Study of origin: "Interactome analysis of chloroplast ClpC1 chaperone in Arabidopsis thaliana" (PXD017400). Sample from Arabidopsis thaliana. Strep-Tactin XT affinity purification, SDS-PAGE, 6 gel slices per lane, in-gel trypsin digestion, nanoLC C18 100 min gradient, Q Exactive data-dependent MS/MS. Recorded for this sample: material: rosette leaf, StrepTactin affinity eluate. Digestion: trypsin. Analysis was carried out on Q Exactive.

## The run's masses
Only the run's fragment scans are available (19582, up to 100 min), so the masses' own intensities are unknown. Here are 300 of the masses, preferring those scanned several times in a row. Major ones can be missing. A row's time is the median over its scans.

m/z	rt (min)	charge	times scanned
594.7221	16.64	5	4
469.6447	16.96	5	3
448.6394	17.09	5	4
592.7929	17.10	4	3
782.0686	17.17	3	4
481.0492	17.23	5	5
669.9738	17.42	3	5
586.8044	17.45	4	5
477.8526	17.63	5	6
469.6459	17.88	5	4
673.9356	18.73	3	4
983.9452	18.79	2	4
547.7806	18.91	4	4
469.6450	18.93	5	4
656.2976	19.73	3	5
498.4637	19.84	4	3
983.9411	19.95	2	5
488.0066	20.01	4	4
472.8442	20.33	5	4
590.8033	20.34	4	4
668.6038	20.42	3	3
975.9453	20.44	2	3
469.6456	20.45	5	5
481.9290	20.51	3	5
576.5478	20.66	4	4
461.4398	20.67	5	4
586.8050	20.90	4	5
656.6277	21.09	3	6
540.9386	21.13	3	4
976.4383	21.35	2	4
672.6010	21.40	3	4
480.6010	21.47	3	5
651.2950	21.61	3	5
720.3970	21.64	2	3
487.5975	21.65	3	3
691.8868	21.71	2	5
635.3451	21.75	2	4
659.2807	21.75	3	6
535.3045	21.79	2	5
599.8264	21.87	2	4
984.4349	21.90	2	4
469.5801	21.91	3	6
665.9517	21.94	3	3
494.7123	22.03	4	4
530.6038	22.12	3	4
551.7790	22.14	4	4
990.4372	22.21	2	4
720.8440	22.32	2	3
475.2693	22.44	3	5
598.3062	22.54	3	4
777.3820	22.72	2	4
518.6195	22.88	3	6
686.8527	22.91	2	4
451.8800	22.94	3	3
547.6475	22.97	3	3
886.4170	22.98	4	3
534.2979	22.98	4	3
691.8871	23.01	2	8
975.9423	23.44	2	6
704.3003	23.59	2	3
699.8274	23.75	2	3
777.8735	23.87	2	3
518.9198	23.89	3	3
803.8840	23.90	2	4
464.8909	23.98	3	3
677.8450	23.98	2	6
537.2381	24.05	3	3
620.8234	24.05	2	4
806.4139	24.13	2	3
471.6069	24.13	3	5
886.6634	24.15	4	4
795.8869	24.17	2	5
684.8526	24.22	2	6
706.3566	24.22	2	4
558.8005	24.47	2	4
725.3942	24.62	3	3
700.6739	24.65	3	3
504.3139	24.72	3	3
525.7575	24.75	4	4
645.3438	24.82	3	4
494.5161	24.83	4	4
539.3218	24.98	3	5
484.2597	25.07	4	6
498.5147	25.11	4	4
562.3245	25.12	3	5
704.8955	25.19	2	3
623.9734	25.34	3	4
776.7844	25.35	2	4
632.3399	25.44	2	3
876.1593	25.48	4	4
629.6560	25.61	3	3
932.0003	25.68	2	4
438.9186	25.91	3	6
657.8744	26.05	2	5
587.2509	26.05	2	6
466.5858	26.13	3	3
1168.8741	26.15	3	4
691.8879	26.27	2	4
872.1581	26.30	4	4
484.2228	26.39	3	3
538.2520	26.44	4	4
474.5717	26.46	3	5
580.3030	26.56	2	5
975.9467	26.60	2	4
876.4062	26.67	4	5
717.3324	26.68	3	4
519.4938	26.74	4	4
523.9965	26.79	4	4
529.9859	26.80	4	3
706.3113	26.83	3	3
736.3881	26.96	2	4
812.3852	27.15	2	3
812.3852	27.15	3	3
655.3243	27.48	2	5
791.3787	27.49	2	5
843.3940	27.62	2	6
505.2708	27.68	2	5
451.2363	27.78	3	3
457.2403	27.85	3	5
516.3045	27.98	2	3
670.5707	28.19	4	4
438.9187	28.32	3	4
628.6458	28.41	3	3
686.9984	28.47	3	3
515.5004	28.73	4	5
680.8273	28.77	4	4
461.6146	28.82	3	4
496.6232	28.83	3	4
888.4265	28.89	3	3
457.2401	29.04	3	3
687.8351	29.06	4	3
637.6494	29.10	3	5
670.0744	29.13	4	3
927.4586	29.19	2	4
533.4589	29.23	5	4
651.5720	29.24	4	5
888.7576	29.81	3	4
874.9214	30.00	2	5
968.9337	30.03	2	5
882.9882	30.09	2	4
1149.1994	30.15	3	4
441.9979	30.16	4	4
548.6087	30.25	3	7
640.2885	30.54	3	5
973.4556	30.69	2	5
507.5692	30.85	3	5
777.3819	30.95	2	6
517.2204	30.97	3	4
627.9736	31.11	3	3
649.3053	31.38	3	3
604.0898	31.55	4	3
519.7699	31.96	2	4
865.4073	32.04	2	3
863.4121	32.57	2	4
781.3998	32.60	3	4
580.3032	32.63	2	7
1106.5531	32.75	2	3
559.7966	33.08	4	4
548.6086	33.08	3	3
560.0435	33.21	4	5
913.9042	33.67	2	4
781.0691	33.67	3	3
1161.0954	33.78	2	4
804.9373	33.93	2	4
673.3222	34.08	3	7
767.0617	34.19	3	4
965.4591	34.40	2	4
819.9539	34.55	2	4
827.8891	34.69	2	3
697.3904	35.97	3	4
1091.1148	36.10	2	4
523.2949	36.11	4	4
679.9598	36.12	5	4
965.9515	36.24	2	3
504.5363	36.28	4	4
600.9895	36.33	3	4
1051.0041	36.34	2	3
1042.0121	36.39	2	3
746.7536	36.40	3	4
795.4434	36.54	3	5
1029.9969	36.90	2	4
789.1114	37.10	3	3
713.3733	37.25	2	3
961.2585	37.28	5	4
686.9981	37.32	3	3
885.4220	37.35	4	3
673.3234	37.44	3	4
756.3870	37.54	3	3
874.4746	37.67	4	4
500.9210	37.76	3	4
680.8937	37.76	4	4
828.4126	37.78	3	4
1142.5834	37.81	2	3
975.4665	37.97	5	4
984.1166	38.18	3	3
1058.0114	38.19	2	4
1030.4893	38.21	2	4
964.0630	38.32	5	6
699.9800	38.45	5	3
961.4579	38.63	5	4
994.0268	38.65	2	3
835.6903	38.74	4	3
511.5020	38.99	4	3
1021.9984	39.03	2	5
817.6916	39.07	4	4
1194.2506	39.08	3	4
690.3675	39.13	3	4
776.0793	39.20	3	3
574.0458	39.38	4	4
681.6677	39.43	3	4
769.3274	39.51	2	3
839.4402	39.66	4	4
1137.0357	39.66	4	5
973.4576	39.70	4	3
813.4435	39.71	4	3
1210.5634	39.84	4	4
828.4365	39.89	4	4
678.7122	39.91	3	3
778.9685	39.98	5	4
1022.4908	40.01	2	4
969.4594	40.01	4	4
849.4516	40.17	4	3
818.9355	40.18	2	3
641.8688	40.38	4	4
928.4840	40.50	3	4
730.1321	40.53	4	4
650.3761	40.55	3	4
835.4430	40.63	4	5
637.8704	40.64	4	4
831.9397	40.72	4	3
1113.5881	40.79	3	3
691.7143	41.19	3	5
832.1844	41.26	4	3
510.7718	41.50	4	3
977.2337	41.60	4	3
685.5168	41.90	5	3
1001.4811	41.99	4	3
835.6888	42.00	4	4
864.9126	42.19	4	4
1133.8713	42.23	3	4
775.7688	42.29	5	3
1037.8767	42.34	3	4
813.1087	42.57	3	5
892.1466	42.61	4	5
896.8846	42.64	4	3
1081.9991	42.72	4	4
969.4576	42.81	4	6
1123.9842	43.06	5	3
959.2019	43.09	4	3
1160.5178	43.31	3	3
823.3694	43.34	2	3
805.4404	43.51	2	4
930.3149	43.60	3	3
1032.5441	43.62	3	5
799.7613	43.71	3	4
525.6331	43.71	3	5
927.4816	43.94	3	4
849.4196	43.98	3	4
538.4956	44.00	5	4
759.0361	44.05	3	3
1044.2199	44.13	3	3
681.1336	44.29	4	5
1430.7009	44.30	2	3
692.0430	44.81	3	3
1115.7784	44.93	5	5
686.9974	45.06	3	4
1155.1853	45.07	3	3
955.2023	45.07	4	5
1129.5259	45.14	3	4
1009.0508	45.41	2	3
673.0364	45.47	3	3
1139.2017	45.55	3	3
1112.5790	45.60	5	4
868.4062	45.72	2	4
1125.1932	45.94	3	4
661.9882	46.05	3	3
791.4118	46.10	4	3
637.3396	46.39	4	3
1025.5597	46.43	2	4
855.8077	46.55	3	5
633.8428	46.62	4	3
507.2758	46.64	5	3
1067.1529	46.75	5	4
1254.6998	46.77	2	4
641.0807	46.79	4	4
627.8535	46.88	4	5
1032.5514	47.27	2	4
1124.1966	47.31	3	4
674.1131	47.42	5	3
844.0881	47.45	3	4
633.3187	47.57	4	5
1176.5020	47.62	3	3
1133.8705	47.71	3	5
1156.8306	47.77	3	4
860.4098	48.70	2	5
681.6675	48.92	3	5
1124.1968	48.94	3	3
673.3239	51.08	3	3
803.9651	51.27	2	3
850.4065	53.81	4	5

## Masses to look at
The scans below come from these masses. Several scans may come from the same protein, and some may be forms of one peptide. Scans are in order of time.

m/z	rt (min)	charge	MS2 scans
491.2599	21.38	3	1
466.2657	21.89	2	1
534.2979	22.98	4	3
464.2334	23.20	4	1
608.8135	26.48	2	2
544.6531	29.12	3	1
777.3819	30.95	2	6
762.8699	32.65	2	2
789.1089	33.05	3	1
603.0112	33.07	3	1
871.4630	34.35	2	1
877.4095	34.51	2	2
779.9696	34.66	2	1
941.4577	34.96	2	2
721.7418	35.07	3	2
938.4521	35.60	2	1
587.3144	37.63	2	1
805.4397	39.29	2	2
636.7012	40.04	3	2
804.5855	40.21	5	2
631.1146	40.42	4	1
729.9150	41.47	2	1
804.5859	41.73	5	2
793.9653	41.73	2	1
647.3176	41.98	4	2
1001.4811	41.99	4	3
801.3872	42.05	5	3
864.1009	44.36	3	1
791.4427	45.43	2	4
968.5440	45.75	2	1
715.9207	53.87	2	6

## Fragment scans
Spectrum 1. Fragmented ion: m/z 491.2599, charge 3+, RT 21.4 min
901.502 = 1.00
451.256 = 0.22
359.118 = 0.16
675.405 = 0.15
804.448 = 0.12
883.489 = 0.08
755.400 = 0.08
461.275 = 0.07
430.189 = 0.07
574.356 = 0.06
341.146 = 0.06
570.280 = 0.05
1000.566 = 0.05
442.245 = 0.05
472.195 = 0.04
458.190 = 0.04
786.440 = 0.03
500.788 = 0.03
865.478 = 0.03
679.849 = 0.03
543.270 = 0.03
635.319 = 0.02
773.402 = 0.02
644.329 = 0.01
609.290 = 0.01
Peptide: IAS[+27.9949]GDVPETIEGKK
How sure: medium
Competing matches: [+27.9949]-IASGDVPETIEGKK (very low)
The peaks do not settle the modification site.
Protein: Chaperone protein ClpC1, chloroplastic (CLPC1, Q9FI56)
Explained peaks for the leading candidate:
ion	m/z
y(4)	461.275
y(5)	574.356
y(6)	675.405
y(7)	804.448
y(8)	901.502
y(8)^2	451.256
y(9)	1000.566
y(9)^2	500.788
y(12)^2	644.329
y(13)^2	679.849
b(5)	472.195
y(7)-H2O	786.440
y(8)-H2O	883.489
y(8)-H2O^2	442.245
y(12)-H2O^2	635.319
internal-AS[+27.9949]GD	359.118
internal-PETIE	570.280

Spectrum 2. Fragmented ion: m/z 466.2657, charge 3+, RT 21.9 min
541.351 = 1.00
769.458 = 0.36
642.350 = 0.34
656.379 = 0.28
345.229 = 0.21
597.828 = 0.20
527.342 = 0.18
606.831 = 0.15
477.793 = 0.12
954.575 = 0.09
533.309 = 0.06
Peptide: LAEEGKLDPVVGR[+14.0157]
How sure: medium
Competing matches: LAEEGKLD[+14.0157]PVVGR (very low)
The peaks do not settle the modification site.
Protein: Chaperone protein ClpC1, chloroplastic (CLPC1, Q9FI56) (or a close relative)
Explained peaks for the leading candidate:
ion	m/z
y(3)	345.229
y(5)	541.351
y(6)	656.379
y(7)	769.458
y(9)	954.575
y(9)^2	477.793
y(11)^2	606.831
y(12)^2	642.350
y(10)-H2O^2	533.309
y(11)-H2O^2	597.828

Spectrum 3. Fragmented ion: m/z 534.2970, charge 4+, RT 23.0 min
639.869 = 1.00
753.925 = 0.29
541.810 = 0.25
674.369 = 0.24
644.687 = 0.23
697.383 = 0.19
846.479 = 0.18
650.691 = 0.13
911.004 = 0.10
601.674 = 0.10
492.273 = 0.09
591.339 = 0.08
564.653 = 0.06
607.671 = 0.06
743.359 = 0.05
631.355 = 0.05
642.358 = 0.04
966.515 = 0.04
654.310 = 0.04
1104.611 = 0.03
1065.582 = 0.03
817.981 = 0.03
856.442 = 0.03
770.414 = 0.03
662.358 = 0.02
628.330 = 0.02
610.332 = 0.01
Peptide: LAEEGKLDPVVGRQPQIER
How sure: high
Competing matches: none close
Protein: Chaperone protein ClpC1, chloroplastic (CLPC1, Q9FI56) (or a close relative)
Explained peaks:
ion	m/z
y(5)	642.358
y(6)	770.414
y(8)^2	492.273
y(9)^2	541.810
y(10)^2	591.339
y(11)^2	639.869
y(12)^2	697.383
y(13)^2	753.925
y(14)^2	817.981
y(15)^2	846.479
y(15)^3	564.653
y(16)^2	911.004
y(16)^3	607.671
y(17)^3	650.691
y(18)^3	674.369
b(6)	628.330
b(8)	856.442
y(8)-NH3	966.515
y(9)-NH3	1065.582
y(11)-NH3^2	631.355

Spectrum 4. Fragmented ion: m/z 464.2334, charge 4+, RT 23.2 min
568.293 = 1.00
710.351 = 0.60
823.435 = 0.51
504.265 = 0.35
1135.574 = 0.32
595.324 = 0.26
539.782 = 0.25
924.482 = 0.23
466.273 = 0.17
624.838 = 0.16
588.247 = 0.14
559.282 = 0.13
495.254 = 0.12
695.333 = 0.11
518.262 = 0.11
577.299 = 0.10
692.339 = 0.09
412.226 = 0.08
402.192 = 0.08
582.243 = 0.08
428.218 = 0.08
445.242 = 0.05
Peptide: GELQC[+57.0215]IGATTLDEYRK
How sure: low
Competing matches: GELQC[+57.0215]IGATTIDEYRK (low)
I/L variants: identical fragment masses.
Protein: Chaperone protein ClpC1, chloroplastic (CLPC1, Q9FI56) (or a close relative)
Explained peaks for the leading candidate:
ion	m/z
y(4)	595.324
y(5)	710.351
y(6)	823.435
y(6)^2	412.226
y(7)	924.482
y(10)^2	577.299
b(4)	428.218
b(5)	588.247
y(5)-H2O	692.339
y(8)-H2O^2	504.265
y(9)-H2O^2	539.782
y(10)-H2O	1135.574
y(10)-H2O^2	568.293
y(11)-H2O^2	624.838

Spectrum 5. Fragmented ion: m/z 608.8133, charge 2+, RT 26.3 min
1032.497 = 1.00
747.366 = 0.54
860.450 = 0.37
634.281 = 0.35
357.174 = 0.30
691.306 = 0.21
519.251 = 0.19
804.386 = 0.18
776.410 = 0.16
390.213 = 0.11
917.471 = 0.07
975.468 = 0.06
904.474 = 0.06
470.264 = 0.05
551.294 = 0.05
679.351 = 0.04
Peptide: AID[+57.0215]LIDEAGSR
How sure: low
Competing matches: [+57.0215]-AIDLIDEAGSR (very low)
The peaks do not settle the modification site.
Protein: Chaperone protein ClpC1, chloroplastic (CLPC1, Q9FI56) (or a close relative), if the peptide is right
Explained peaks for the leading candidate:
ion	m/z
y(4)	390.213
y(5)	519.251
y(6)	634.281
y(7)	747.366
y(8)	860.450
y(9)	1032.497
b(3)	357.174
b(4)	470.264

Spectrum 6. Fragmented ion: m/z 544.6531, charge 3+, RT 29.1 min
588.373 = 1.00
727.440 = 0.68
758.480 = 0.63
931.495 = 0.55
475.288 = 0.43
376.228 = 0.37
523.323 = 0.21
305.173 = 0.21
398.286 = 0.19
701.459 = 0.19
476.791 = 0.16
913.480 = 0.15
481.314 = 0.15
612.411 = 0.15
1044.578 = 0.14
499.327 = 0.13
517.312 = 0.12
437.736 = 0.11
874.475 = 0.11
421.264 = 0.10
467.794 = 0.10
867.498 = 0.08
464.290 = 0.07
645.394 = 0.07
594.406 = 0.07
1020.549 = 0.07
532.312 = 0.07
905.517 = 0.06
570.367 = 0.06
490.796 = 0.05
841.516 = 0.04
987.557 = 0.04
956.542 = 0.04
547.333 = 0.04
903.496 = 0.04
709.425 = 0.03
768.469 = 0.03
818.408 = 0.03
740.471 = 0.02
Peptide: K[+57.0215]VITLDM[+15.9949]GLLVAGTK
How sure: low
Competing matches: [+57.0215]-KVITLDM[+15.9949]GLLVAGTK (very low)
The peaks do not settle the modification site.
Protein: Chaperone protein ClpC1, chloroplastic (CLPC1, Q9FI56), if the peptide is right
Explained peaks for the leading candidate:
ion	m/z
y(5)	475.288
y(6)	588.373
y(7)	701.459
y(8)	758.480
y(9)	905.517
y(10)	1020.549
b(4)	499.327
b(5)	612.411
b(6)	727.440
b(7)	874.475
b(7)^2	437.736
b(8)	931.495
b(9)	1044.578
y(6)-H2O	570.367
y(8)-H2O	740.471
y(9)-CH4SO	841.516
y(10)-CH4SO	956.542
b(4)-H2O	481.314
b(5)-H2O	594.406
b(6)-H2O	709.425
b(8)-CH4SO	867.498
b(8)-H2O	913.480
a(8)	903.496
precursor-CH4SO^3	523.323

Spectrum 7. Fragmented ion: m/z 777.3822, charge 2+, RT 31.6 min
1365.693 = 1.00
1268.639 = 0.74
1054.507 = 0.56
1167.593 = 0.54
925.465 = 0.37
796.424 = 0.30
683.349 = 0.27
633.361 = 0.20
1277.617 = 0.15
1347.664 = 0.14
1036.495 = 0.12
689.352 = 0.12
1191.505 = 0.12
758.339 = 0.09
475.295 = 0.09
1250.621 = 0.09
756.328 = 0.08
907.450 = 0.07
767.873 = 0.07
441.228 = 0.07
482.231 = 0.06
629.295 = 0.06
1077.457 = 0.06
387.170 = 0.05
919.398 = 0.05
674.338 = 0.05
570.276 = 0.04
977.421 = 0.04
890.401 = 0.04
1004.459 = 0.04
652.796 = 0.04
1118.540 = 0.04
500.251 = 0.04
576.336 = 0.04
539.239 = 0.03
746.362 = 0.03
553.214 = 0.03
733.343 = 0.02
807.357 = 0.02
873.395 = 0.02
Peptide: [+57.0215]-MPTLEEYGTNLTK
How sure: medium
Competing matches: M[+57.0215]PTLEEYGTNLTK (very low)
The peaks do not settle the modification site.
Protein: Chaperone protein ClpC1, chloroplastic (CLPC1, Q9FI56) (or a close relative)
Explained peaks for the leading candidate:
ion	m/z
y(4)	475.295
y(5)	576.336
y(6)	633.361
y(7)	796.424
y(8)	925.465
y(9)	1054.507
y(10)	1167.593
y(11)	1268.639
y(12)	1365.693
y(12)^2	683.349
b(3)	387.170
b(4)	500.251
b(5)	629.295
b(6)	758.339
y(8)-H2O	907.450
y(9)-H2O	1036.495
y(11)-H2O	1250.621
y(12)-H2O^2	674.338
internal-PTLEE	570.276
internal-PTLEEY	733.343

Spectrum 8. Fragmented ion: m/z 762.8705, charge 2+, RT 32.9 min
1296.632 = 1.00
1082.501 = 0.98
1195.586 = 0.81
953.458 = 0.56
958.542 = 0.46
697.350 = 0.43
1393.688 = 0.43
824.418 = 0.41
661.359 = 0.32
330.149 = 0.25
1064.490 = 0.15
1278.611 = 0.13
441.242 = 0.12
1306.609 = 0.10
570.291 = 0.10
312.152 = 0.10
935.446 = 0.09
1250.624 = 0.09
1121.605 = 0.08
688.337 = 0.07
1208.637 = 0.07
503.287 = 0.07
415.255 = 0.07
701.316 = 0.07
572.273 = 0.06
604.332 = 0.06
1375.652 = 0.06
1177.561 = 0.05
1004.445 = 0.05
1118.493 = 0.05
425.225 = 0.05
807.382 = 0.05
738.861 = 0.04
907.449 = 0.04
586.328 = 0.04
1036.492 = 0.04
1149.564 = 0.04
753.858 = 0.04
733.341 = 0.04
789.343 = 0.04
Peptide: MPTLEEYGTNLT[+27.9949]K
How sure: medium
Competing matches: MPTLEEYGT[+27.9949]NLTK (very low)
The peaks do not settle the modification site.
Protein: Chaperone protein ClpC1, chloroplastic (CLPC1, Q9FI56) (or a close relative)
Explained peaks for the leading candidate:
ion	m/z
y(4)	503.287
y(5)	604.332
y(6)	661.359
y(7)	824.418
y(8)	953.458
y(9)	1082.501
y(10)	1195.586
y(11)	1296.632
y(12)	1393.688
y(12)^2	697.350
b(3)	330.149
b(5)	572.273
b(6)	701.316
y(5)-H2O	586.328
y(7)-NH3	807.382
y(8)-H2O	935.446
y(9)-H2O	1064.490
y(11)-H2O	1278.611
y(12)-H2O^2	688.337
b(4)-H2O	425.225
b(9)-H2O	1004.445
b(10)-H2O	1118.493
precursor-H2O^2	753.858
internal-PTLEEY	733.341

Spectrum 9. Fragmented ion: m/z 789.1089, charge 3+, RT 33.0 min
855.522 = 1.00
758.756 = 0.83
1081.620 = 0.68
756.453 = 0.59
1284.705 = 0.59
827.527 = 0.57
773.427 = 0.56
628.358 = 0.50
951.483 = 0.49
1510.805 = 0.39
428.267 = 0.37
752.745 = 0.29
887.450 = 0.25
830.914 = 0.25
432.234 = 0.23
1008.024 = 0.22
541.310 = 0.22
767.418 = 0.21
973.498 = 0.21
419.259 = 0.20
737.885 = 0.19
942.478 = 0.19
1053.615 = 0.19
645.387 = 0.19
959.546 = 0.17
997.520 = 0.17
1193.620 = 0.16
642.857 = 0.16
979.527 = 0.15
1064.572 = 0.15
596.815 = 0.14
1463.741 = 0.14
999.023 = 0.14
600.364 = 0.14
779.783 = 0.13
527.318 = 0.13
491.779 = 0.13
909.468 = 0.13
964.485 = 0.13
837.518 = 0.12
Peptide: RFQPVKVPEPT[+27.9949]VDETIQILK
How sure: very low
Competing matches: none close
Protein: Chaperone protein ClpC1, chloroplastic (CLPC1, Q9FI56), if the peptide is right
Explained peaks:
ion	m/z
y(8)	959.546
y(11)	1284.705
y(11)^2	642.857
y(13)	1510.805
b(3)	432.234
b(5)	628.358
b(6)	756.453
b(7)	855.522
b(7)^2	428.267
b(9)	1081.620
b(9)^2	541.310
b(7)-H2O	837.518
b(7)-H2O^2	419.259
a(5)	600.364
a(7)	827.527

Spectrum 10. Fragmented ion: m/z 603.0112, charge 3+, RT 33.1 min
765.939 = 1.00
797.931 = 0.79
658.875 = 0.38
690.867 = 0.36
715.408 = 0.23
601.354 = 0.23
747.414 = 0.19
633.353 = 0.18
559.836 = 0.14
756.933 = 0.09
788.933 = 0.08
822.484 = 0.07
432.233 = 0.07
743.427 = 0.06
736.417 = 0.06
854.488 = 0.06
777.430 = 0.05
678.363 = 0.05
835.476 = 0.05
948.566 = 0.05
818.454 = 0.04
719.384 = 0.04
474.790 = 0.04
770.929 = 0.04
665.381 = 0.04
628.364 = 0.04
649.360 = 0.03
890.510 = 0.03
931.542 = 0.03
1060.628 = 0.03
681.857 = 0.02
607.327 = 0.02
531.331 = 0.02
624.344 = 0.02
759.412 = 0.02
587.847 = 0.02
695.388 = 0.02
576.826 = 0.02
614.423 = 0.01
Peptide: VITLDM[+57.0215]GLLVAGTKYR
How sure: very low
Competing matches: none close
Protein: Chaperone protein ClpC1, chloroplastic (CLPC1, Q9FI56) (or a close relative), if the peptide is right
Explained peaks:
ion	m/z
y(5)	624.344
y(6)	695.388
y(11)^2	633.353
y(12)^2	690.867
y(13)^2	747.414
y(14)^2	797.931
y(7)-NH3	777.430
y(8)-NH3	890.510
y(12)-H2O^2	681.857
y(14)-H2O^2	788.933

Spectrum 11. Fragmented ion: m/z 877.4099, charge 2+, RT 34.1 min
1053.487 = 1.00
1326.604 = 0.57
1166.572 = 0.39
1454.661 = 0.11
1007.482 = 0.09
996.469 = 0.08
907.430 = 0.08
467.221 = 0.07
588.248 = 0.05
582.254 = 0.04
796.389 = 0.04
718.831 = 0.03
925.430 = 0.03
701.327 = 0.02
Peptide: GELQC[+57.0215]IGAT[+27.9949]TLDEYR
How sure: low
Competing matches: GELQC[+57.0215]IGAT[+27.9949]TIDEYR (low); GELQC[+57.0215]IGATT[+27.9949]LDEYR (very low)
Protein: Chaperone protein ClpC1, chloroplastic (CLPC1, Q9FI56) (or a close relative)
Explained peaks for the leading candidate:
ion	m/z
y(3)	467.221
y(4)	582.254
y(6)	796.389
y(7)	925.430
y(8)	996.469
y(9)	1053.487
y(10)	1166.572
y(11)	1326.604
y(12)	1454.661
b(5)	588.248
b(6)	701.327
y(12)-H2O^2	718.831

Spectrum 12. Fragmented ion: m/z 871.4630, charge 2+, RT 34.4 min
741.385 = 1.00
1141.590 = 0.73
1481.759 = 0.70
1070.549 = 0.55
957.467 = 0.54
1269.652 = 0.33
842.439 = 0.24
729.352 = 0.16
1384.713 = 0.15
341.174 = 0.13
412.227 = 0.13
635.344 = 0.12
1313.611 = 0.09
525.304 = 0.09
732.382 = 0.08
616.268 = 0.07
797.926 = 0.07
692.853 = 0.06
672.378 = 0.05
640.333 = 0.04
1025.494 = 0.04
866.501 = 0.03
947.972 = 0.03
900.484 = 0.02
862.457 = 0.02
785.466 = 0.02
Peptide: FLPDKAIDLID[-18.0106]EAGSR
How sure: low
Competing matches: FLPDKAIDLIDE[-18.0106]AGSR (very low); FLPDKAIDLIDEAGS[-18.0106]R (very low)
The peaks do not settle the modification site.
Protein: Chaperone protein ClpC1, chloroplastic (CLPC1, Q9FI56) (or a close relative)
Explained peaks for the leading candidate:
ion	m/z
y(6)	616.268
y(7)	729.352
y(8)	842.439
y(9)	957.467
y(10)	1070.549
y(11)	1141.590
y(12)^2	635.344
y(13)	1384.713
y(13)^2	692.853
y(14)	1481.759
y(14)^2	741.385
y(15)^2	797.926
b(6)	672.378
b(7)	785.466
b(8)	900.484
b(14)-NH3^2	732.382
precursor-H2O^2	862.457
internal-PDKAI	525.304
internal-PDKAID	640.333

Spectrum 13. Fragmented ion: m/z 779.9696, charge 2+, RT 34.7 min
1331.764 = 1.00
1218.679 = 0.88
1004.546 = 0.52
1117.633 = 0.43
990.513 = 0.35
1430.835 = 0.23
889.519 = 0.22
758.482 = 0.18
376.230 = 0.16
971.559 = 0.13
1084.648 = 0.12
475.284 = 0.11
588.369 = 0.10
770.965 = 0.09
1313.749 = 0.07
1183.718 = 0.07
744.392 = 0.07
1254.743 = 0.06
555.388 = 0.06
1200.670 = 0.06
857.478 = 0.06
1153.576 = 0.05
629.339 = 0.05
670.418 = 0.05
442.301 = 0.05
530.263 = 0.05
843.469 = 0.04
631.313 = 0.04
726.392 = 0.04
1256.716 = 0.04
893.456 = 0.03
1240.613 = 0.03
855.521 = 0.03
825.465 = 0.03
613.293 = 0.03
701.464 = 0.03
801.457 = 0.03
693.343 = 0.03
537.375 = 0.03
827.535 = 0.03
Peptide: KVITLDMGLLVAGTK
How sure: high
Competing matches: none close
Protein: Chaperone protein ClpC1, chloroplastic (CLPC1, Q9FI56)
Explained peaks:
ion	m/z
y(5)	475.284
y(6)	588.369
y(7)	701.464
y(8)	758.482
y(9)	889.519
y(10)	1004.546
y(11)	1117.633
y(12)	1218.679
y(13)	1331.764
y(14)	1430.835
b(4)	442.301
b(5)	555.388
b(6)	670.418
b(7)	801.457
b(9)	971.559
b(10)	1084.648
b(11)	1183.718
b(12)	1254.743
y(12)-H2O	1200.670
y(13)-H2O	1313.749
b(5)-H2O	537.375
precursor-H2O^2	770.965

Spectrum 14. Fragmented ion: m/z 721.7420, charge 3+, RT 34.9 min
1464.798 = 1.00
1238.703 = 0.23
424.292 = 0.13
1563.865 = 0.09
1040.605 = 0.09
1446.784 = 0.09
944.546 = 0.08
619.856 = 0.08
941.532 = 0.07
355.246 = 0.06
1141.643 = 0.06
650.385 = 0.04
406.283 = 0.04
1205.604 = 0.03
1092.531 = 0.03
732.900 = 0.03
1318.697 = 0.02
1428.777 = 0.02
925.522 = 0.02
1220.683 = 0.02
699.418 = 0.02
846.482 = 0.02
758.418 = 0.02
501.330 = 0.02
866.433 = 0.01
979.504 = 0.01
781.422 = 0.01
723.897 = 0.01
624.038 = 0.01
Peptide: FQPVKVPEPTVD[-18.0106]ETIQILK
How sure: low
Competing matches: FQPVKVPEPTVDE[-18.0106]TIQILK (very low); FQPVKVPEPTVDET[-18.0106]IQILK (very low)
The peaks do not settle the modification site.
Protein: Chaperone protein ClpC1, chloroplastic (CLPC1, Q9FI56)
Explained peaks for the leading candidate:
ion	m/z
y(8)	941.532
y(9)	1040.605
y(10)	1141.643
y(11)	1238.703
y(11)^2	619.856
y(13)	1464.798
y(13)^2	732.900
y(14)	1563.865
y(15)^2	846.482
y(17)^2	944.546
b(6)	699.418
b(8)	925.522
y(11)-H2O	1220.683
y(13)-H2O	1446.784
y(13)-H2O^2	723.897
internal-PVKV	424.292
internal-PVKVPE	650.385

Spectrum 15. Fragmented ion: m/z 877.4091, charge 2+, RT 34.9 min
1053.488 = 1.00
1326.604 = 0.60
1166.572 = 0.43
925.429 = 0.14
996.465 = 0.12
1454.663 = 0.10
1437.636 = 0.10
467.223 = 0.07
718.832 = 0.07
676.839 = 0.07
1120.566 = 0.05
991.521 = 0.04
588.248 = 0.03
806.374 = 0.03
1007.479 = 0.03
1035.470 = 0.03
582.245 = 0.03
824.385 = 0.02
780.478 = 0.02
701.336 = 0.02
Peptide: GELQC[+57.0215]IGATT[+27.9949]LDEYR
How sure: low
Competing matches: GELQC[+57.0215]IGATT[+27.9949]IDEYR (low)
I/L variants: identical fragment masses.
Protein: Chaperone protein ClpC1, chloroplastic (CLPC1, Q9FI56) (or a close relative)
Explained peaks for the leading candidate:
ion	m/z
y(3)	467.223
y(6)	824.385
y(7)	925.429
y(8)	996.465
y(9)	1053.488
y(10)	1166.572
y(11)	1326.604
y(12)	1454.663
b(5)	588.248
b(6)	701.336
y(6)-H2O	806.374
y(9)-H2O	1035.470
y(12)-NH3	1437.636
y(12)-H2O^2	718.832

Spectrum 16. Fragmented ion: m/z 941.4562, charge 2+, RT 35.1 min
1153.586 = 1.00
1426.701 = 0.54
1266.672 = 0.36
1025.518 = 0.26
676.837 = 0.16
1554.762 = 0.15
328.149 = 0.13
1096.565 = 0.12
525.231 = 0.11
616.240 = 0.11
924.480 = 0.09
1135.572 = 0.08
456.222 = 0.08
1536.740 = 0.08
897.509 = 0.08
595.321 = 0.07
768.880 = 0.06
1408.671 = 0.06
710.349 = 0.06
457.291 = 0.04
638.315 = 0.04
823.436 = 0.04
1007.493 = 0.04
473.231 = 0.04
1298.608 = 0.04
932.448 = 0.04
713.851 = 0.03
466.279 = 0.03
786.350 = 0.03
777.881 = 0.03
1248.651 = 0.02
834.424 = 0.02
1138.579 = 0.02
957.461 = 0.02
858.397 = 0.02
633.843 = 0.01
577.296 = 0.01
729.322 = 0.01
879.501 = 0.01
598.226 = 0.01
Peptide: [+27.9949]-GELQC[+57.0215]IGATTLDEYRK
How sure: low
Competing matches: [+27.9949]-GELQC[+57.0215]IGATTIDEYRK (low)
I/L variants: identical fragment masses.
Protein: Chaperone protein ClpC1, chloroplastic (CLPC1, Q9FI56) (or a close relative)
Explained peaks for the leading candidate:
ion	m/z
y(3)	466.279
y(4)	595.321
y(5)	710.349
y(6)	823.436
y(7)	924.480
y(8)	1025.518
y(9)	1096.565
y(10)	1153.586
y(10)^2	577.296
y(11)	1266.672
y(11)^2	633.843
y(12)	1426.701
y(12)^2	713.851
y(13)	1554.762
y(13)^2	777.881
y(14)^2	834.424
b(3)	328.149
b(5)	616.240
b(6)	729.322
b(7)	786.350
y(10)-H2O	1135.572
y(11)-H2O	1248.651
y(13)-H2O	1536.740
y(13)-H2O^2	768.880
b(5)-H2O	598.226
precursor-H2O^2	932.448

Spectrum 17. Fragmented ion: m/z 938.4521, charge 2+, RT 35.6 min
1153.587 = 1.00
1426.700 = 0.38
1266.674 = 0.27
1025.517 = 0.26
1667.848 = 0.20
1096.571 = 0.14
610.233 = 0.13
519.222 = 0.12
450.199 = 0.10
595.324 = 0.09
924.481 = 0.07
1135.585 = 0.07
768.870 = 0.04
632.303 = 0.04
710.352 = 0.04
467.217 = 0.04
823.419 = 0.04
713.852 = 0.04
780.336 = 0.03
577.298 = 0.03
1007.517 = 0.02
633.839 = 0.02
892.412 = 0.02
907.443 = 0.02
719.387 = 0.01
Peptide: GELQC[+57.0215]IGATTLDEYRK + a sodium ion in place of a proton (+21.982 Da) (site open)
How sure: low
Competing matches: GELQC[+57.0215]IGATTIDEYRK with a sodium ion in place of a proton (+21.982 Da) (unlocalised) (low)
I/L variants: identical fragment masses.
Protein: Chaperone protein ClpC1, chloroplastic (CLPC1, Q9FI56) (or a close relative)
Explained peaks for the leading candidate:
ion	m/z
y(4)	595.324
y(5)	710.352
y(6)	823.419
y(7)	924.481
y(8)	1025.517
y(9)	1096.571
y(10)	1153.587
y(10)^2	577.298
y(11)	1266.674
y(11)^2	633.839
y(12)	1426.700
y(12)^2	713.852
y(14)	1667.848
b(4)	450.199
b(5)	610.233
b(7)	780.336
y(7)-NH3	907.443
y(8)-H2O	1007.517
y(10)-H2O	1135.585
y(13)-H2O^2	768.870

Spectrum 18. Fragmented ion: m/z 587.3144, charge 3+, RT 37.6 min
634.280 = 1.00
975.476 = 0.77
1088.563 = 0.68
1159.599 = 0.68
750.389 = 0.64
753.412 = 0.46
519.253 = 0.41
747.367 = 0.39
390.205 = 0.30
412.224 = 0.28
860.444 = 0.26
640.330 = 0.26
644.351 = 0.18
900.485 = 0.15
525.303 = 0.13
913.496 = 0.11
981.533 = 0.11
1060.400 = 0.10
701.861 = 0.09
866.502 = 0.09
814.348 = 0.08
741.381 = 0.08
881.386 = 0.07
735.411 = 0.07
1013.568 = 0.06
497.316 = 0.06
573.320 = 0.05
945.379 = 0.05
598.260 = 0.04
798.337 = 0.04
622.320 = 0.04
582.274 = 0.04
Peptide: FLPDKAIDLIDEAGSR
How sure: high
Competing matches: none close
Protein: Chaperone protein ClpC1, chloroplastic (CLPC1, Q9FI56) (or a close relative)
Explained peaks:
ion	m/z
y(5)	519.253
y(6)	634.280
y(7)	747.367
y(8)	860.444
y(9)	975.476
y(10)	1088.563
y(11)	1159.599
y(12)^2	644.351
y(13)^2	701.861
y(14)^2	750.389
b(8)	900.485
b(9)	1013.568
b(14)-NH3^2	741.381
internal-PDKAI	525.303
internal-PDKAID	640.330

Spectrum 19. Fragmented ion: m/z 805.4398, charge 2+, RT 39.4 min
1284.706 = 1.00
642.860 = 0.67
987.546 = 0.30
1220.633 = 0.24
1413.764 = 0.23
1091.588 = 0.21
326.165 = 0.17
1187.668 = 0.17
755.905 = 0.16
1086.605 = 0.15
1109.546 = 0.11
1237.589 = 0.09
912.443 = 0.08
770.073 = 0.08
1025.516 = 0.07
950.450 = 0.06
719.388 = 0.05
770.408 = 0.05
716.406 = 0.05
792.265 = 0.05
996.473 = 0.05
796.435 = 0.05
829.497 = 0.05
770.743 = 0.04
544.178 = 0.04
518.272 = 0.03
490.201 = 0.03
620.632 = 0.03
Peptide: VPEPTVDET[+27.9949]IQILK
How sure: medium
Competing matches: none close
Protein: Chaperone protein ClpC1, chloroplastic (CLPC1, Q9FI56), if the peptide is right
Explained peaks:
ion	m/z
y(8)	987.546
y(9)	1086.605
y(10)	1187.668
y(11)	1284.706
y(11)^2	642.860
y(12)	1413.764
y(13)^2	755.905
b(3)	326.165
b(10)	1109.546
b(11)	1237.589
precursor-H2O^2	796.435

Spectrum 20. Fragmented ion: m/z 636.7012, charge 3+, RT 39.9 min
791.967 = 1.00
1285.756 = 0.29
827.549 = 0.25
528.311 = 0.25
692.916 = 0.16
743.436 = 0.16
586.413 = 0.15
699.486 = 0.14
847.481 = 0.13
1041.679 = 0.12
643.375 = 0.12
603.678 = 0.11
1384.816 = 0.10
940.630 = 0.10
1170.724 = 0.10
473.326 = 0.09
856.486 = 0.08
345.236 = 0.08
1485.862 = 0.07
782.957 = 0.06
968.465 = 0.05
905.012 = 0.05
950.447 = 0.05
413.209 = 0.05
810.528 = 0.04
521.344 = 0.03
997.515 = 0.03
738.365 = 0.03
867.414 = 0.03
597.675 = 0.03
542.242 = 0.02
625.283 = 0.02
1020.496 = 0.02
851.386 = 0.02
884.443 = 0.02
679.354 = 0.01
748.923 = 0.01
Peptide: VPEPTVDETIQILKGLR
How sure: high
Competing matches: none close
Protein: Chaperone protein ClpC1, chloroplastic (CLPC1, Q9FI56)
Explained peaks:
ion	m/z
y(4)	473.326
y(5)	586.413
y(6)	699.486
y(7)	827.549
y(8)	940.630
y(9)	1041.679
y(9)^2	521.344
y(10)	1170.724
y(11)	1285.756
y(11)^2	643.375
y(12)	1384.816
y(12)^2	692.916
y(13)	1485.862
y(13)^2	743.436
y(14)^2	791.967
y(14)^3	528.311
y(15)^2	856.486
y(16)^2	905.012
y(16)^3	603.678
b(7)	738.365
b(8)	867.414
b(9)	968.465
y(7)-NH3	810.528
y(14)-H2O^2	782.957
y(15)-H2O^2	847.481
b(9)-H2O	950.447

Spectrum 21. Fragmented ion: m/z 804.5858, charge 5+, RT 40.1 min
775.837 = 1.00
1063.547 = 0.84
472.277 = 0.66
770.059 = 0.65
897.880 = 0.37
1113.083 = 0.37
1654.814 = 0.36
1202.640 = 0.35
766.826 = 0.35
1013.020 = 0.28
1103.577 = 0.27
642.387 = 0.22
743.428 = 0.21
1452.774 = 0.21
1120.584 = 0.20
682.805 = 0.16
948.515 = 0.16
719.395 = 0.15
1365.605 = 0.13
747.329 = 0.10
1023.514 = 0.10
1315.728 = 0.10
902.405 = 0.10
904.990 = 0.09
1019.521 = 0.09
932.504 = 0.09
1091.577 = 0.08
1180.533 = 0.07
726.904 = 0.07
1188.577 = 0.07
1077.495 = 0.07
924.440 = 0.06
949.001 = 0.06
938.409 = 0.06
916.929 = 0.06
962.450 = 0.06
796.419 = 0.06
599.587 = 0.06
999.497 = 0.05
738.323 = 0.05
Peptide: GKEMSKAESETGEEGPM[+15.9949]VTESDIQHIVSSWTGIPVEK
How sure: fairly high
Competing matches: none close
Protein: Chaperone protein ClpC1, chloroplastic (CLPC1, Q9FI56)
Explained peaks:
ion	m/z
y(4)	472.277
y(6)	642.387
y(7)	743.428
y(10)	1103.577
y(11)	1202.640
y(12)	1315.728
y(13)	1452.774
y(13)^2	726.904
y(16)^2	904.990
y(17)^2	948.515
y(18)^2	1013.020
y(19)^2	1063.547
y(20)^2	1113.083
b(10)	1077.495
b(13)^2	682.805
b(14)^2	747.329
b(15)^2	775.837
b(17)^2	897.880
y(9)-NH3	999.497
b(14)-H2O^2	738.323
b(15)-H2O^2	766.826
b(18)-H2O^2	938.409

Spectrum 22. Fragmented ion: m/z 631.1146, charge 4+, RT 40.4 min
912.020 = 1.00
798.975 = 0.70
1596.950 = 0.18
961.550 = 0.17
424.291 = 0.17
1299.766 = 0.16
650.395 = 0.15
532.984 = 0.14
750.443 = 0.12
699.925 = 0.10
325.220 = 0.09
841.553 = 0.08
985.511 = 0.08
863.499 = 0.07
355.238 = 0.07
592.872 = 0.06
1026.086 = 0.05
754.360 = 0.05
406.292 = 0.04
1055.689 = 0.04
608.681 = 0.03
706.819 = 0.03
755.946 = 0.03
Peptide: FQPVKVPEPTVDETIQILK[+14.0157]GLR
How sure: very low
Competing matches: none close
Protein: Chaperone protein ClpC1, chloroplastic (CLPC1, Q9FI56), if the peptide is right
Explained peaks:
ion	m/z
y(7)	841.553
y(9)	1055.689
y(10)^2	592.872
y(11)	1299.766
y(11)^2	650.395
y(12)^2	699.925
y(13)^2	750.443
y(14)	1596.950
y(14)^2	798.975
y(14)^3	532.984
y(15)^2	863.499
y(16)^2	912.020
y(17)^2	961.550
internal-IQI	355.238
internal-PVKV	424.291

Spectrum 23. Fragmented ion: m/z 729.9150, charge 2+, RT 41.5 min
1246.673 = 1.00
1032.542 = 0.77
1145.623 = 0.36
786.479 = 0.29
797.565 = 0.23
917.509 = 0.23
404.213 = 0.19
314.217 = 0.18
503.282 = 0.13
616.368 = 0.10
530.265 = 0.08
Peptide: VITLDMGLLVAGT[+27.9949]K
How sure: fairly high
Competing matches: none close
Protein: Chaperone protein ClpC1, chloroplastic (CLPC1, Q9FI56) (or a close relative)
Explained peaks:
ion	m/z
y(4)	404.213
y(5)	503.282
y(6)	616.368
y(8)	786.479
y(9)	917.509
y(10)	1032.542
y(11)	1145.623
y(12)	1246.673

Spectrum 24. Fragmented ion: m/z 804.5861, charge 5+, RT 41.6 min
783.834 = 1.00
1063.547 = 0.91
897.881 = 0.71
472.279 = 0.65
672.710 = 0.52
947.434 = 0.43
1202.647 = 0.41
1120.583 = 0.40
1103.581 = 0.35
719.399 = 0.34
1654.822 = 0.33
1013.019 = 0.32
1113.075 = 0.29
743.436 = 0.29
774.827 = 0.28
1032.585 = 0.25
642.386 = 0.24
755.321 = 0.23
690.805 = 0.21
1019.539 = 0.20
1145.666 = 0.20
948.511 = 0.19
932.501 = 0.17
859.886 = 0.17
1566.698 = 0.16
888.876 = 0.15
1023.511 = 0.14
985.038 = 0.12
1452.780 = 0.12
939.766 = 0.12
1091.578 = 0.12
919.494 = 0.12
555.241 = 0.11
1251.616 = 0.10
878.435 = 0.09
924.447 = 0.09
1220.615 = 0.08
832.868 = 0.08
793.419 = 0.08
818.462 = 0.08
The same precursor as scan 21, but 2 min later. A modification may sit on another residue here, which would move the fragments between the two sites. Shared peaks include that scan's y(7), y(10), y(11), y(13), y(17)^2, y(18)^2, y(19)^2 and y(20)^2.
Peptide: GKEM[+15.9949]SKAESETGEEGPMVTESDIQHIVSSWTGIPVEK
How sure: fairly high
Competing matches: none close
Protein: Chaperone protein ClpC1, chloroplastic (CLPC1, Q9FI56)
Explained peaks:
ion	m/z
y(4)	472.279
y(6)	642.386
y(7)	743.436
y(10)	1103.581
y(11)	1202.647
y(13)	1452.780
y(17)^2	948.511
y(18)^2	1013.019
y(19)^2	1063.547
y(20)^2	1113.075
b(13)^2	690.805
b(14)^2	755.321
b(15)^2	783.834
b(16)^3	555.241
b(17)^2	897.881
b(26)^3	939.766
b(15)-H2O^2	774.827
b(17)-H2O^2	888.876

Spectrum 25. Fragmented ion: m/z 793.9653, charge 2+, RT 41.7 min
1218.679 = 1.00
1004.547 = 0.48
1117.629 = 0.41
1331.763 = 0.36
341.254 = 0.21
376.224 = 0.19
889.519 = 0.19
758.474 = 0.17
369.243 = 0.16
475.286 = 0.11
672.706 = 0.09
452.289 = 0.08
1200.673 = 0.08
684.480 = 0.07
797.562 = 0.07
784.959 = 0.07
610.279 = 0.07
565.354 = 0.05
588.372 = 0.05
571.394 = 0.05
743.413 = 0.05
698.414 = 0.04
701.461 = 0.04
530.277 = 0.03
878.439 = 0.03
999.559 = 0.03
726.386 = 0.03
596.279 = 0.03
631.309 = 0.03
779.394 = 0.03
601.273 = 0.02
Compared with scan 13, the neutral mass is about 27.99 Da heavier. Recurring here: scan 13's y(6), y(7), y(8), y(9), y(10), y(11), y(12) and y(13). Moved by the same mass: that scan's b(6) to 698.414, b(9) to 999.559.
Peptide: K[+27.9949]VITLDMGLLVAGTK
How sure: low
Competing matches: [+27.9949]-KVITLDMGLLVAGTK (very low)
The peaks do not settle the modification site.
Protein: Chaperone protein ClpC1, chloroplastic (CLPC1, Q9FI56)
Explained peaks for the leading candidate:
ion	m/z
y(4)	376.224
y(5)	475.286
y(6)	588.372
y(7)	701.461
y(8)	758.474
y(9)	889.519
y(10)	1004.547
y(11)	1117.629
y(12)	1218.679
y(13)	1331.763
b(3)	369.243
b(6)	698.414
b(9)	999.559
y(12)-H2O	1200.673
b(4)-H2O	452.289
a(3)	341.254
precursor-H2O^2	784.959

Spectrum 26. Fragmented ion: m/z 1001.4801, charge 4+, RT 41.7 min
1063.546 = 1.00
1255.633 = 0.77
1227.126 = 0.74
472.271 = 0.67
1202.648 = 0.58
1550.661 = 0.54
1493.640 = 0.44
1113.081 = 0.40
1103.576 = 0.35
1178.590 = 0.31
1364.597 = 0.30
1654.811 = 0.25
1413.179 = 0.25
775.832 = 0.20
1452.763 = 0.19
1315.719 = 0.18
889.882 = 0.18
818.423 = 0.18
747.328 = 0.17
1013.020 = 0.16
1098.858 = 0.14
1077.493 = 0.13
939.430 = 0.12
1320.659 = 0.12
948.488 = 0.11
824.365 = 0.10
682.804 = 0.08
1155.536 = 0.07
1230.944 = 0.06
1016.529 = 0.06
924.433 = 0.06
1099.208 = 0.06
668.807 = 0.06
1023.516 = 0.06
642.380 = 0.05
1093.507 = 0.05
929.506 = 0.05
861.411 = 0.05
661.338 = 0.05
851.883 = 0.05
Against scan 21, the neutral mass is about 16.00 Da lighter. Shared peaks include that scan's y(6), y(10), y(11), y(12), y(13), y(18)^2, y(19)^2 and y(20)^2. Shifted by that mass, divided by the ion's charge: that scan's b(17)^2 to 889.882.
Peptide: GKEMSKAESETGEEGPMVTESDIQHIVSSWTGIPVEK
How sure: high
Competing matches: none close
Protein: Chaperone protein ClpC1, chloroplastic (CLPC1, Q9FI56)
Explained peaks:
ion	m/z
y(4)	472.271
y(6)	642.380
y(8)	929.506
y(9)	1016.529
y(10)	1103.576
y(11)	1202.648
y(12)	1315.719
y(13)	1452.763
y(17)^2	948.488
y(18)^2	1013.020
y(19)^2	1063.546
y(20)^2	1113.081
y(21)^2	1178.590
y(22)^2	1227.126
y(22)^3	818.423
y(23)^2	1255.633
y(26)^2	1413.179
b(6)	661.338
b(8)	861.411
b(10)	1077.493
b(13)	1364.597
b(13)^2	682.804
b(14)	1493.640
b(14)^2	747.328
b(15)	1550.661
b(15)^2	775.832
b(16)^2	824.365
b(17)^2	889.882
b(18)^2	939.430

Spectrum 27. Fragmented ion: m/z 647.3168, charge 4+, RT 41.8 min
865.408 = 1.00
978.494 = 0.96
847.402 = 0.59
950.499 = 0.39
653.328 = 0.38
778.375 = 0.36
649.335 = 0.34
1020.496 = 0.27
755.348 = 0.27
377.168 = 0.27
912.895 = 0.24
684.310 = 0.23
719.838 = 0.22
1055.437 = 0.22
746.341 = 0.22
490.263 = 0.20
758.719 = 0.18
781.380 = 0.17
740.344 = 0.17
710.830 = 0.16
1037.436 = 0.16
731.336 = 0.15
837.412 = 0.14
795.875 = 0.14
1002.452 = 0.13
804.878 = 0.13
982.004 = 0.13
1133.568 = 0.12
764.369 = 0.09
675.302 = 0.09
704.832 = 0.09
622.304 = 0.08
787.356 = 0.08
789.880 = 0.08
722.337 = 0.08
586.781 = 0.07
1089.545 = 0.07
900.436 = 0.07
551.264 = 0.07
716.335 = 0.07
Peptide: no reliable match

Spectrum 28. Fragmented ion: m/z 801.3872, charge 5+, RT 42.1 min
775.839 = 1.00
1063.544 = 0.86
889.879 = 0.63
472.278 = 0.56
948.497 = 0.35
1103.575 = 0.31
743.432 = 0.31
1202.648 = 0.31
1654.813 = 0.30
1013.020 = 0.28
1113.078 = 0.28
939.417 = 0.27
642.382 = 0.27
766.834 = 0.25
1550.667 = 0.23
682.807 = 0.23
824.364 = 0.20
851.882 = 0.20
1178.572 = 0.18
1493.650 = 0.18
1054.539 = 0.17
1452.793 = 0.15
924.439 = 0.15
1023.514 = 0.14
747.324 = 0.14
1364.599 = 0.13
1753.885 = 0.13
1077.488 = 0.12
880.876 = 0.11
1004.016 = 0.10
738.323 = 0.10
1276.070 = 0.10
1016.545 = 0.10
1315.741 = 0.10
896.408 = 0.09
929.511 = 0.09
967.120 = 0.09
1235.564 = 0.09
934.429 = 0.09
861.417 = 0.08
Same neutral mass as scan 26, in a different charge state and at about the same time. The peaks in common include scan 26's y(10), y(11), y(12), y(13), y(17)^2, y(18)^2, y(19)^2 and y(20)^2.
Peptide: GKEMSKAESETGEEGPMVTESDIQHIVSSWTGIPVEK
How sure: high
Competing matches: none close
Protein: Chaperone protein ClpC1, chloroplastic (CLPC1, Q9FI56)
Explained peaks:
ion	m/z
y(4)	472.278
y(6)	642.382
y(7)	743.432
y(8)	929.511
y(9)	1016.545
y(10)	1103.575
y(11)	1202.648
y(12)	1315.741
y(13)	1452.793
y(17)^2	948.497
y(18)^2	1013.020
y(19)^2	1063.544
y(20)^2	1113.078
b(8)	861.417
b(10)	1077.488
b(12)	1235.564
b(13)	1364.599
b(13)^2	682.807
b(14)	1493.650
b(14)^2	747.324
b(15)	1550.667
b(15)^2	775.839
b(16)^2	824.364
b(17)^2	889.879
b(18)^2	939.417
b(24)^2	1276.070
b(26)^3	934.429
y(18)-H2O^2	1004.016
y(19)-H2O^2	1054.539
b(14)-H2O^2	738.323
b(15)-H2O^2	766.834
b(17)-H2O^2	880.876

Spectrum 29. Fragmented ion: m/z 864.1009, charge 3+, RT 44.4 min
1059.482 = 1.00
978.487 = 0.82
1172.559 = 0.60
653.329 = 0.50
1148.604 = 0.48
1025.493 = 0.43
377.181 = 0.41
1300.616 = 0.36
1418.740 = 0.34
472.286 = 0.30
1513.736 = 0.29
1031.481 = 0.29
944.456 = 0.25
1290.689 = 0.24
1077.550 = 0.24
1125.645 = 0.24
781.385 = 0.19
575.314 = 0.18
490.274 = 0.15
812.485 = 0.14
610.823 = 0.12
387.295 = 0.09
Peptide: LRYTDESLVAAAQLS[+27.9949]YQYISDR
How sure: low
Competing matches: none close
Protein: Chaperone protein ClpC1, chloroplastic (CLPC1, Q9FI56), if the peptide is right
Explained peaks:
ion	m/z
y(3)	377.181
y(4)	490.274
y(5)	653.329
y(6)	781.385
y(7)	944.456
y(8)	1059.482
y(9)	1172.559
y(10)	1300.616
y(13)	1513.736
b(8)	978.487
b(9)	1077.550
b(10)	1148.604
b(12)	1290.689
b(13)	1418.740

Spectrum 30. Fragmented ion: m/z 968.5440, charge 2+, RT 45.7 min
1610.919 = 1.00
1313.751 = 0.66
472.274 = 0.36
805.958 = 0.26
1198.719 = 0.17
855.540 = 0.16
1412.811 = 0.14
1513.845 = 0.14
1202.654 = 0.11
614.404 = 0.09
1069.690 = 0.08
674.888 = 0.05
Against scan 20, this peptide measures about 27.99 Da heavier. Moved by the same mass: scan 20's y(5) to 614.404, y(7) to 855.540, y(9) to 1069.690, y(10) to 1198.719, y(11) to 1313.751.
Peptide: VPEPTVDETIQILK[+27.9949]GLR
How sure: fairly high
Competing matches: none close
Protein: Chaperone protein ClpC1, chloroplastic (CLPC1, Q9FI56)
Explained peaks:
ion	m/z
y(5)	614.404
y(7)	855.540
y(9)	1069.690
y(10)	1198.719
y(11)	1313.751
y(12)	1412.811
y(13)	1513.845
y(14)	1610.919
y(14)^2	805.958

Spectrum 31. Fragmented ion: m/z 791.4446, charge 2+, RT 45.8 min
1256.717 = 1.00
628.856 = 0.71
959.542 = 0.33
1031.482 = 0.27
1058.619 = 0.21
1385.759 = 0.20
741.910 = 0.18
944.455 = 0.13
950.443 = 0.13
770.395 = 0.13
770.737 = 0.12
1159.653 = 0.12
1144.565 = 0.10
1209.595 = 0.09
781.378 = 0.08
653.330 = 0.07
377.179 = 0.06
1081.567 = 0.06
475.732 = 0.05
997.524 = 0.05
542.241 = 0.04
Compared with scan 20, this peptide measures about 326.21 Da lighter. Shifted by that mass, divided by the ion's charge: that scan's y(11) to 959.542 (y(8) here), y(12) to 1058.619 (y(9) here), y(13) to 1159.653 (y(10) here), y(14)^2 to 628.856 (y(11)^2 here), y(16)^2 to 741.910 (y(13)^2 here).
Peptide: VPEPTVDETIQILK
How sure: high
Competing matches: none close
Protein: Chaperone protein ClpC1, chloroplastic (CLPC1, Q9FI56)
Explained peaks:
ion	m/z
y(8)	959.542
y(9)	1058.619
y(10)	1159.653
y(11)	1256.717
y(11)^2	628.856
y(12)	1385.759
y(13)^2	741.910
b(11)	1209.595
b(9)-H2O	950.443

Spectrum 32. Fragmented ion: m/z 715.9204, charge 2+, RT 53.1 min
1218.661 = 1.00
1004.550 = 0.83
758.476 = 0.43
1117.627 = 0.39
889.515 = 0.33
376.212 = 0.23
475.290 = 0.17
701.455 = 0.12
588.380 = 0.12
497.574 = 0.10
Relative to scan 23, the neutral mass is about 27.99 Da lighter. Shifted by that mass: that scan's y(5) to 475.290, y(6) to 588.380, y(8) to 758.476, y(9) to 889.515, y(10) to 1004.550.
Peptide: VITLDMGLLVAGTK
How sure: high
Competing matches: none close
Protein: Chaperone protein ClpC1, chloroplastic (CLPC1, Q9FI56) (or a close relative)
Explained peaks:
ion	m/z
y(4)	376.212
y(5)	475.290
y(6)	588.380
y(7)	701.455
y(8)	758.476
y(9)	889.515
y(10)	1004.550
y(11)	1117.627
y(12)	1218.661

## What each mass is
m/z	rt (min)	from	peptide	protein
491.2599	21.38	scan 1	IAS[+27.9949]GDVPETIEGKK (site uncertain)	CLPC1
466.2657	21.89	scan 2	LAEEGKLDPVVGR[+14.0157] (site uncertain)	CLPC1 (or a close relative)
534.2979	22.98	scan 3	LAEEGKLDPVVGRQPQIER	CLPC1 (or a close relative)
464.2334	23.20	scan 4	GELQC[+57.0215]IGATTLDEYRK (I or L uncertain)	CLPC1 (or a close relative)
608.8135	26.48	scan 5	AID[+57.0215]LIDEAGSR (uncertain)	CLPC1 (or a close relative), if the peptide is right
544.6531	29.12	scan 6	K[+57.0215]VITLDM[+15.9949]GLLVAGTK (uncertain)	CLPC1, if the peptide is right
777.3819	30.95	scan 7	[+57.0215]-MPTLEEYGTNLTK (site uncertain)	CLPC1 (or a close relative)
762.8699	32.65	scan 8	MPTLEEYGTNLT[+27.9949]K (site uncertain)	CLPC1 (or a close relative)
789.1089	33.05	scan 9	RFQPVKVPEPT[+27.9949]VDETIQILK (only a guess)	CLPC1, if the peptide is right
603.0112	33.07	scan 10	VITLDM[+57.0215]GLLVAGTKYR (only a guess)	CLPC1 (or a close relative), if the peptide is right
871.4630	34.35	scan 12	FLPDKAIDLID[-18.0106]EAGSR (site uncertain)	CLPC1 (or a close relative)
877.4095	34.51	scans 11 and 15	GELQC[+57.0215]IGATT[+27.9949]LDEYR (I or L uncertain)	CLPC1 (or a close relative)
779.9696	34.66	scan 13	KVITLDMGLLVAGTK	CLPC1
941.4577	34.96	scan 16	[+27.9949]-GELQC[+57.0215]IGATTLDEYRK (I or L uncertain)	CLPC1 (or a close relative)
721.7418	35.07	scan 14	FQPVKVPEPTVD[-18.0106]ETIQILK (site uncertain)	CLPC1
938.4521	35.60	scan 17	GELQC[+57.0215]IGATTLDEYRK, carrying a sodium ion in place of a proton (+21.982 Da) at an undetermined site (I or L uncertain)	CLPC1 (or a close relative)
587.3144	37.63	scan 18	FLPDKAIDLIDEAGSR	CLPC1 (or a close relative)
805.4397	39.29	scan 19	VPEPTVDET[+27.9949]IQILK (uncertain)	CLPC1, if the peptide is right
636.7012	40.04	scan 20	VPEPTVDETIQILKGLR	CLPC1
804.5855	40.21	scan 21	GKEMSKAESETGEEGPM[+15.9949]VTESDIQHIVSSWTGIPVEK	CLPC1
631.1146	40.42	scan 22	FQPVKVPEPTVDETIQILK[+14.0157]GLR (only a guess)	CLPC1, if the peptide is right
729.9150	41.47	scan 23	VITLDMGLLVAGT[+27.9949]K	CLPC1 (or a close relative)
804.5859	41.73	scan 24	GKEM[+15.9949]SKAESETGEEGPMVTESDIQHIVSSWTGIPVEK	CLPC1
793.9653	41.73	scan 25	K[+27.9949]VITLDMGLLVAGTK (site uncertain)	CLPC1
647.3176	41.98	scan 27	not assigned	-
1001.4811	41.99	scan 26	GKEMSKAESETGEEGPMVTESDIQHIVSSWTGIPVEK	CLPC1
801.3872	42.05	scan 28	GKEMSKAESETGEEGPMVTESDIQHIVSSWTGIPVEK	CLPC1
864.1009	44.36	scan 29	LRYTDESLVAAAQLS[+27.9949]YQYISDR (only a guess)	CLPC1, if the peptide is right
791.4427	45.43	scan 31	VPEPTVDETIQILK	CLPC1
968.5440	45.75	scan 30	VPEPTVDETIQILK[+27.9949]GLR	CLPC1
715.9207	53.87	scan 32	VITLDMGLLVAGTK	CLPC1 (or a close relative)

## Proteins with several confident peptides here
- Scans 1, 2, 3, 4, 7, 8, 11, 12, 13, 14, 15, 16, 17, 18, 20, 21, 23, 24, 25, 26, 28, 30, 31 and 32: 13 peptides of Chaperone protein ClpC1, chloroplastic (CLPC1, Q9FI56). These scans cover residues 254-285, 319-346, 401-416, 428-449, 480-495 and 554-590 of its 929 residues. 7 of the peptides could also come from a close relative. Scans 5, 6, 9, 10, 19, 22 and 29 may belong here too.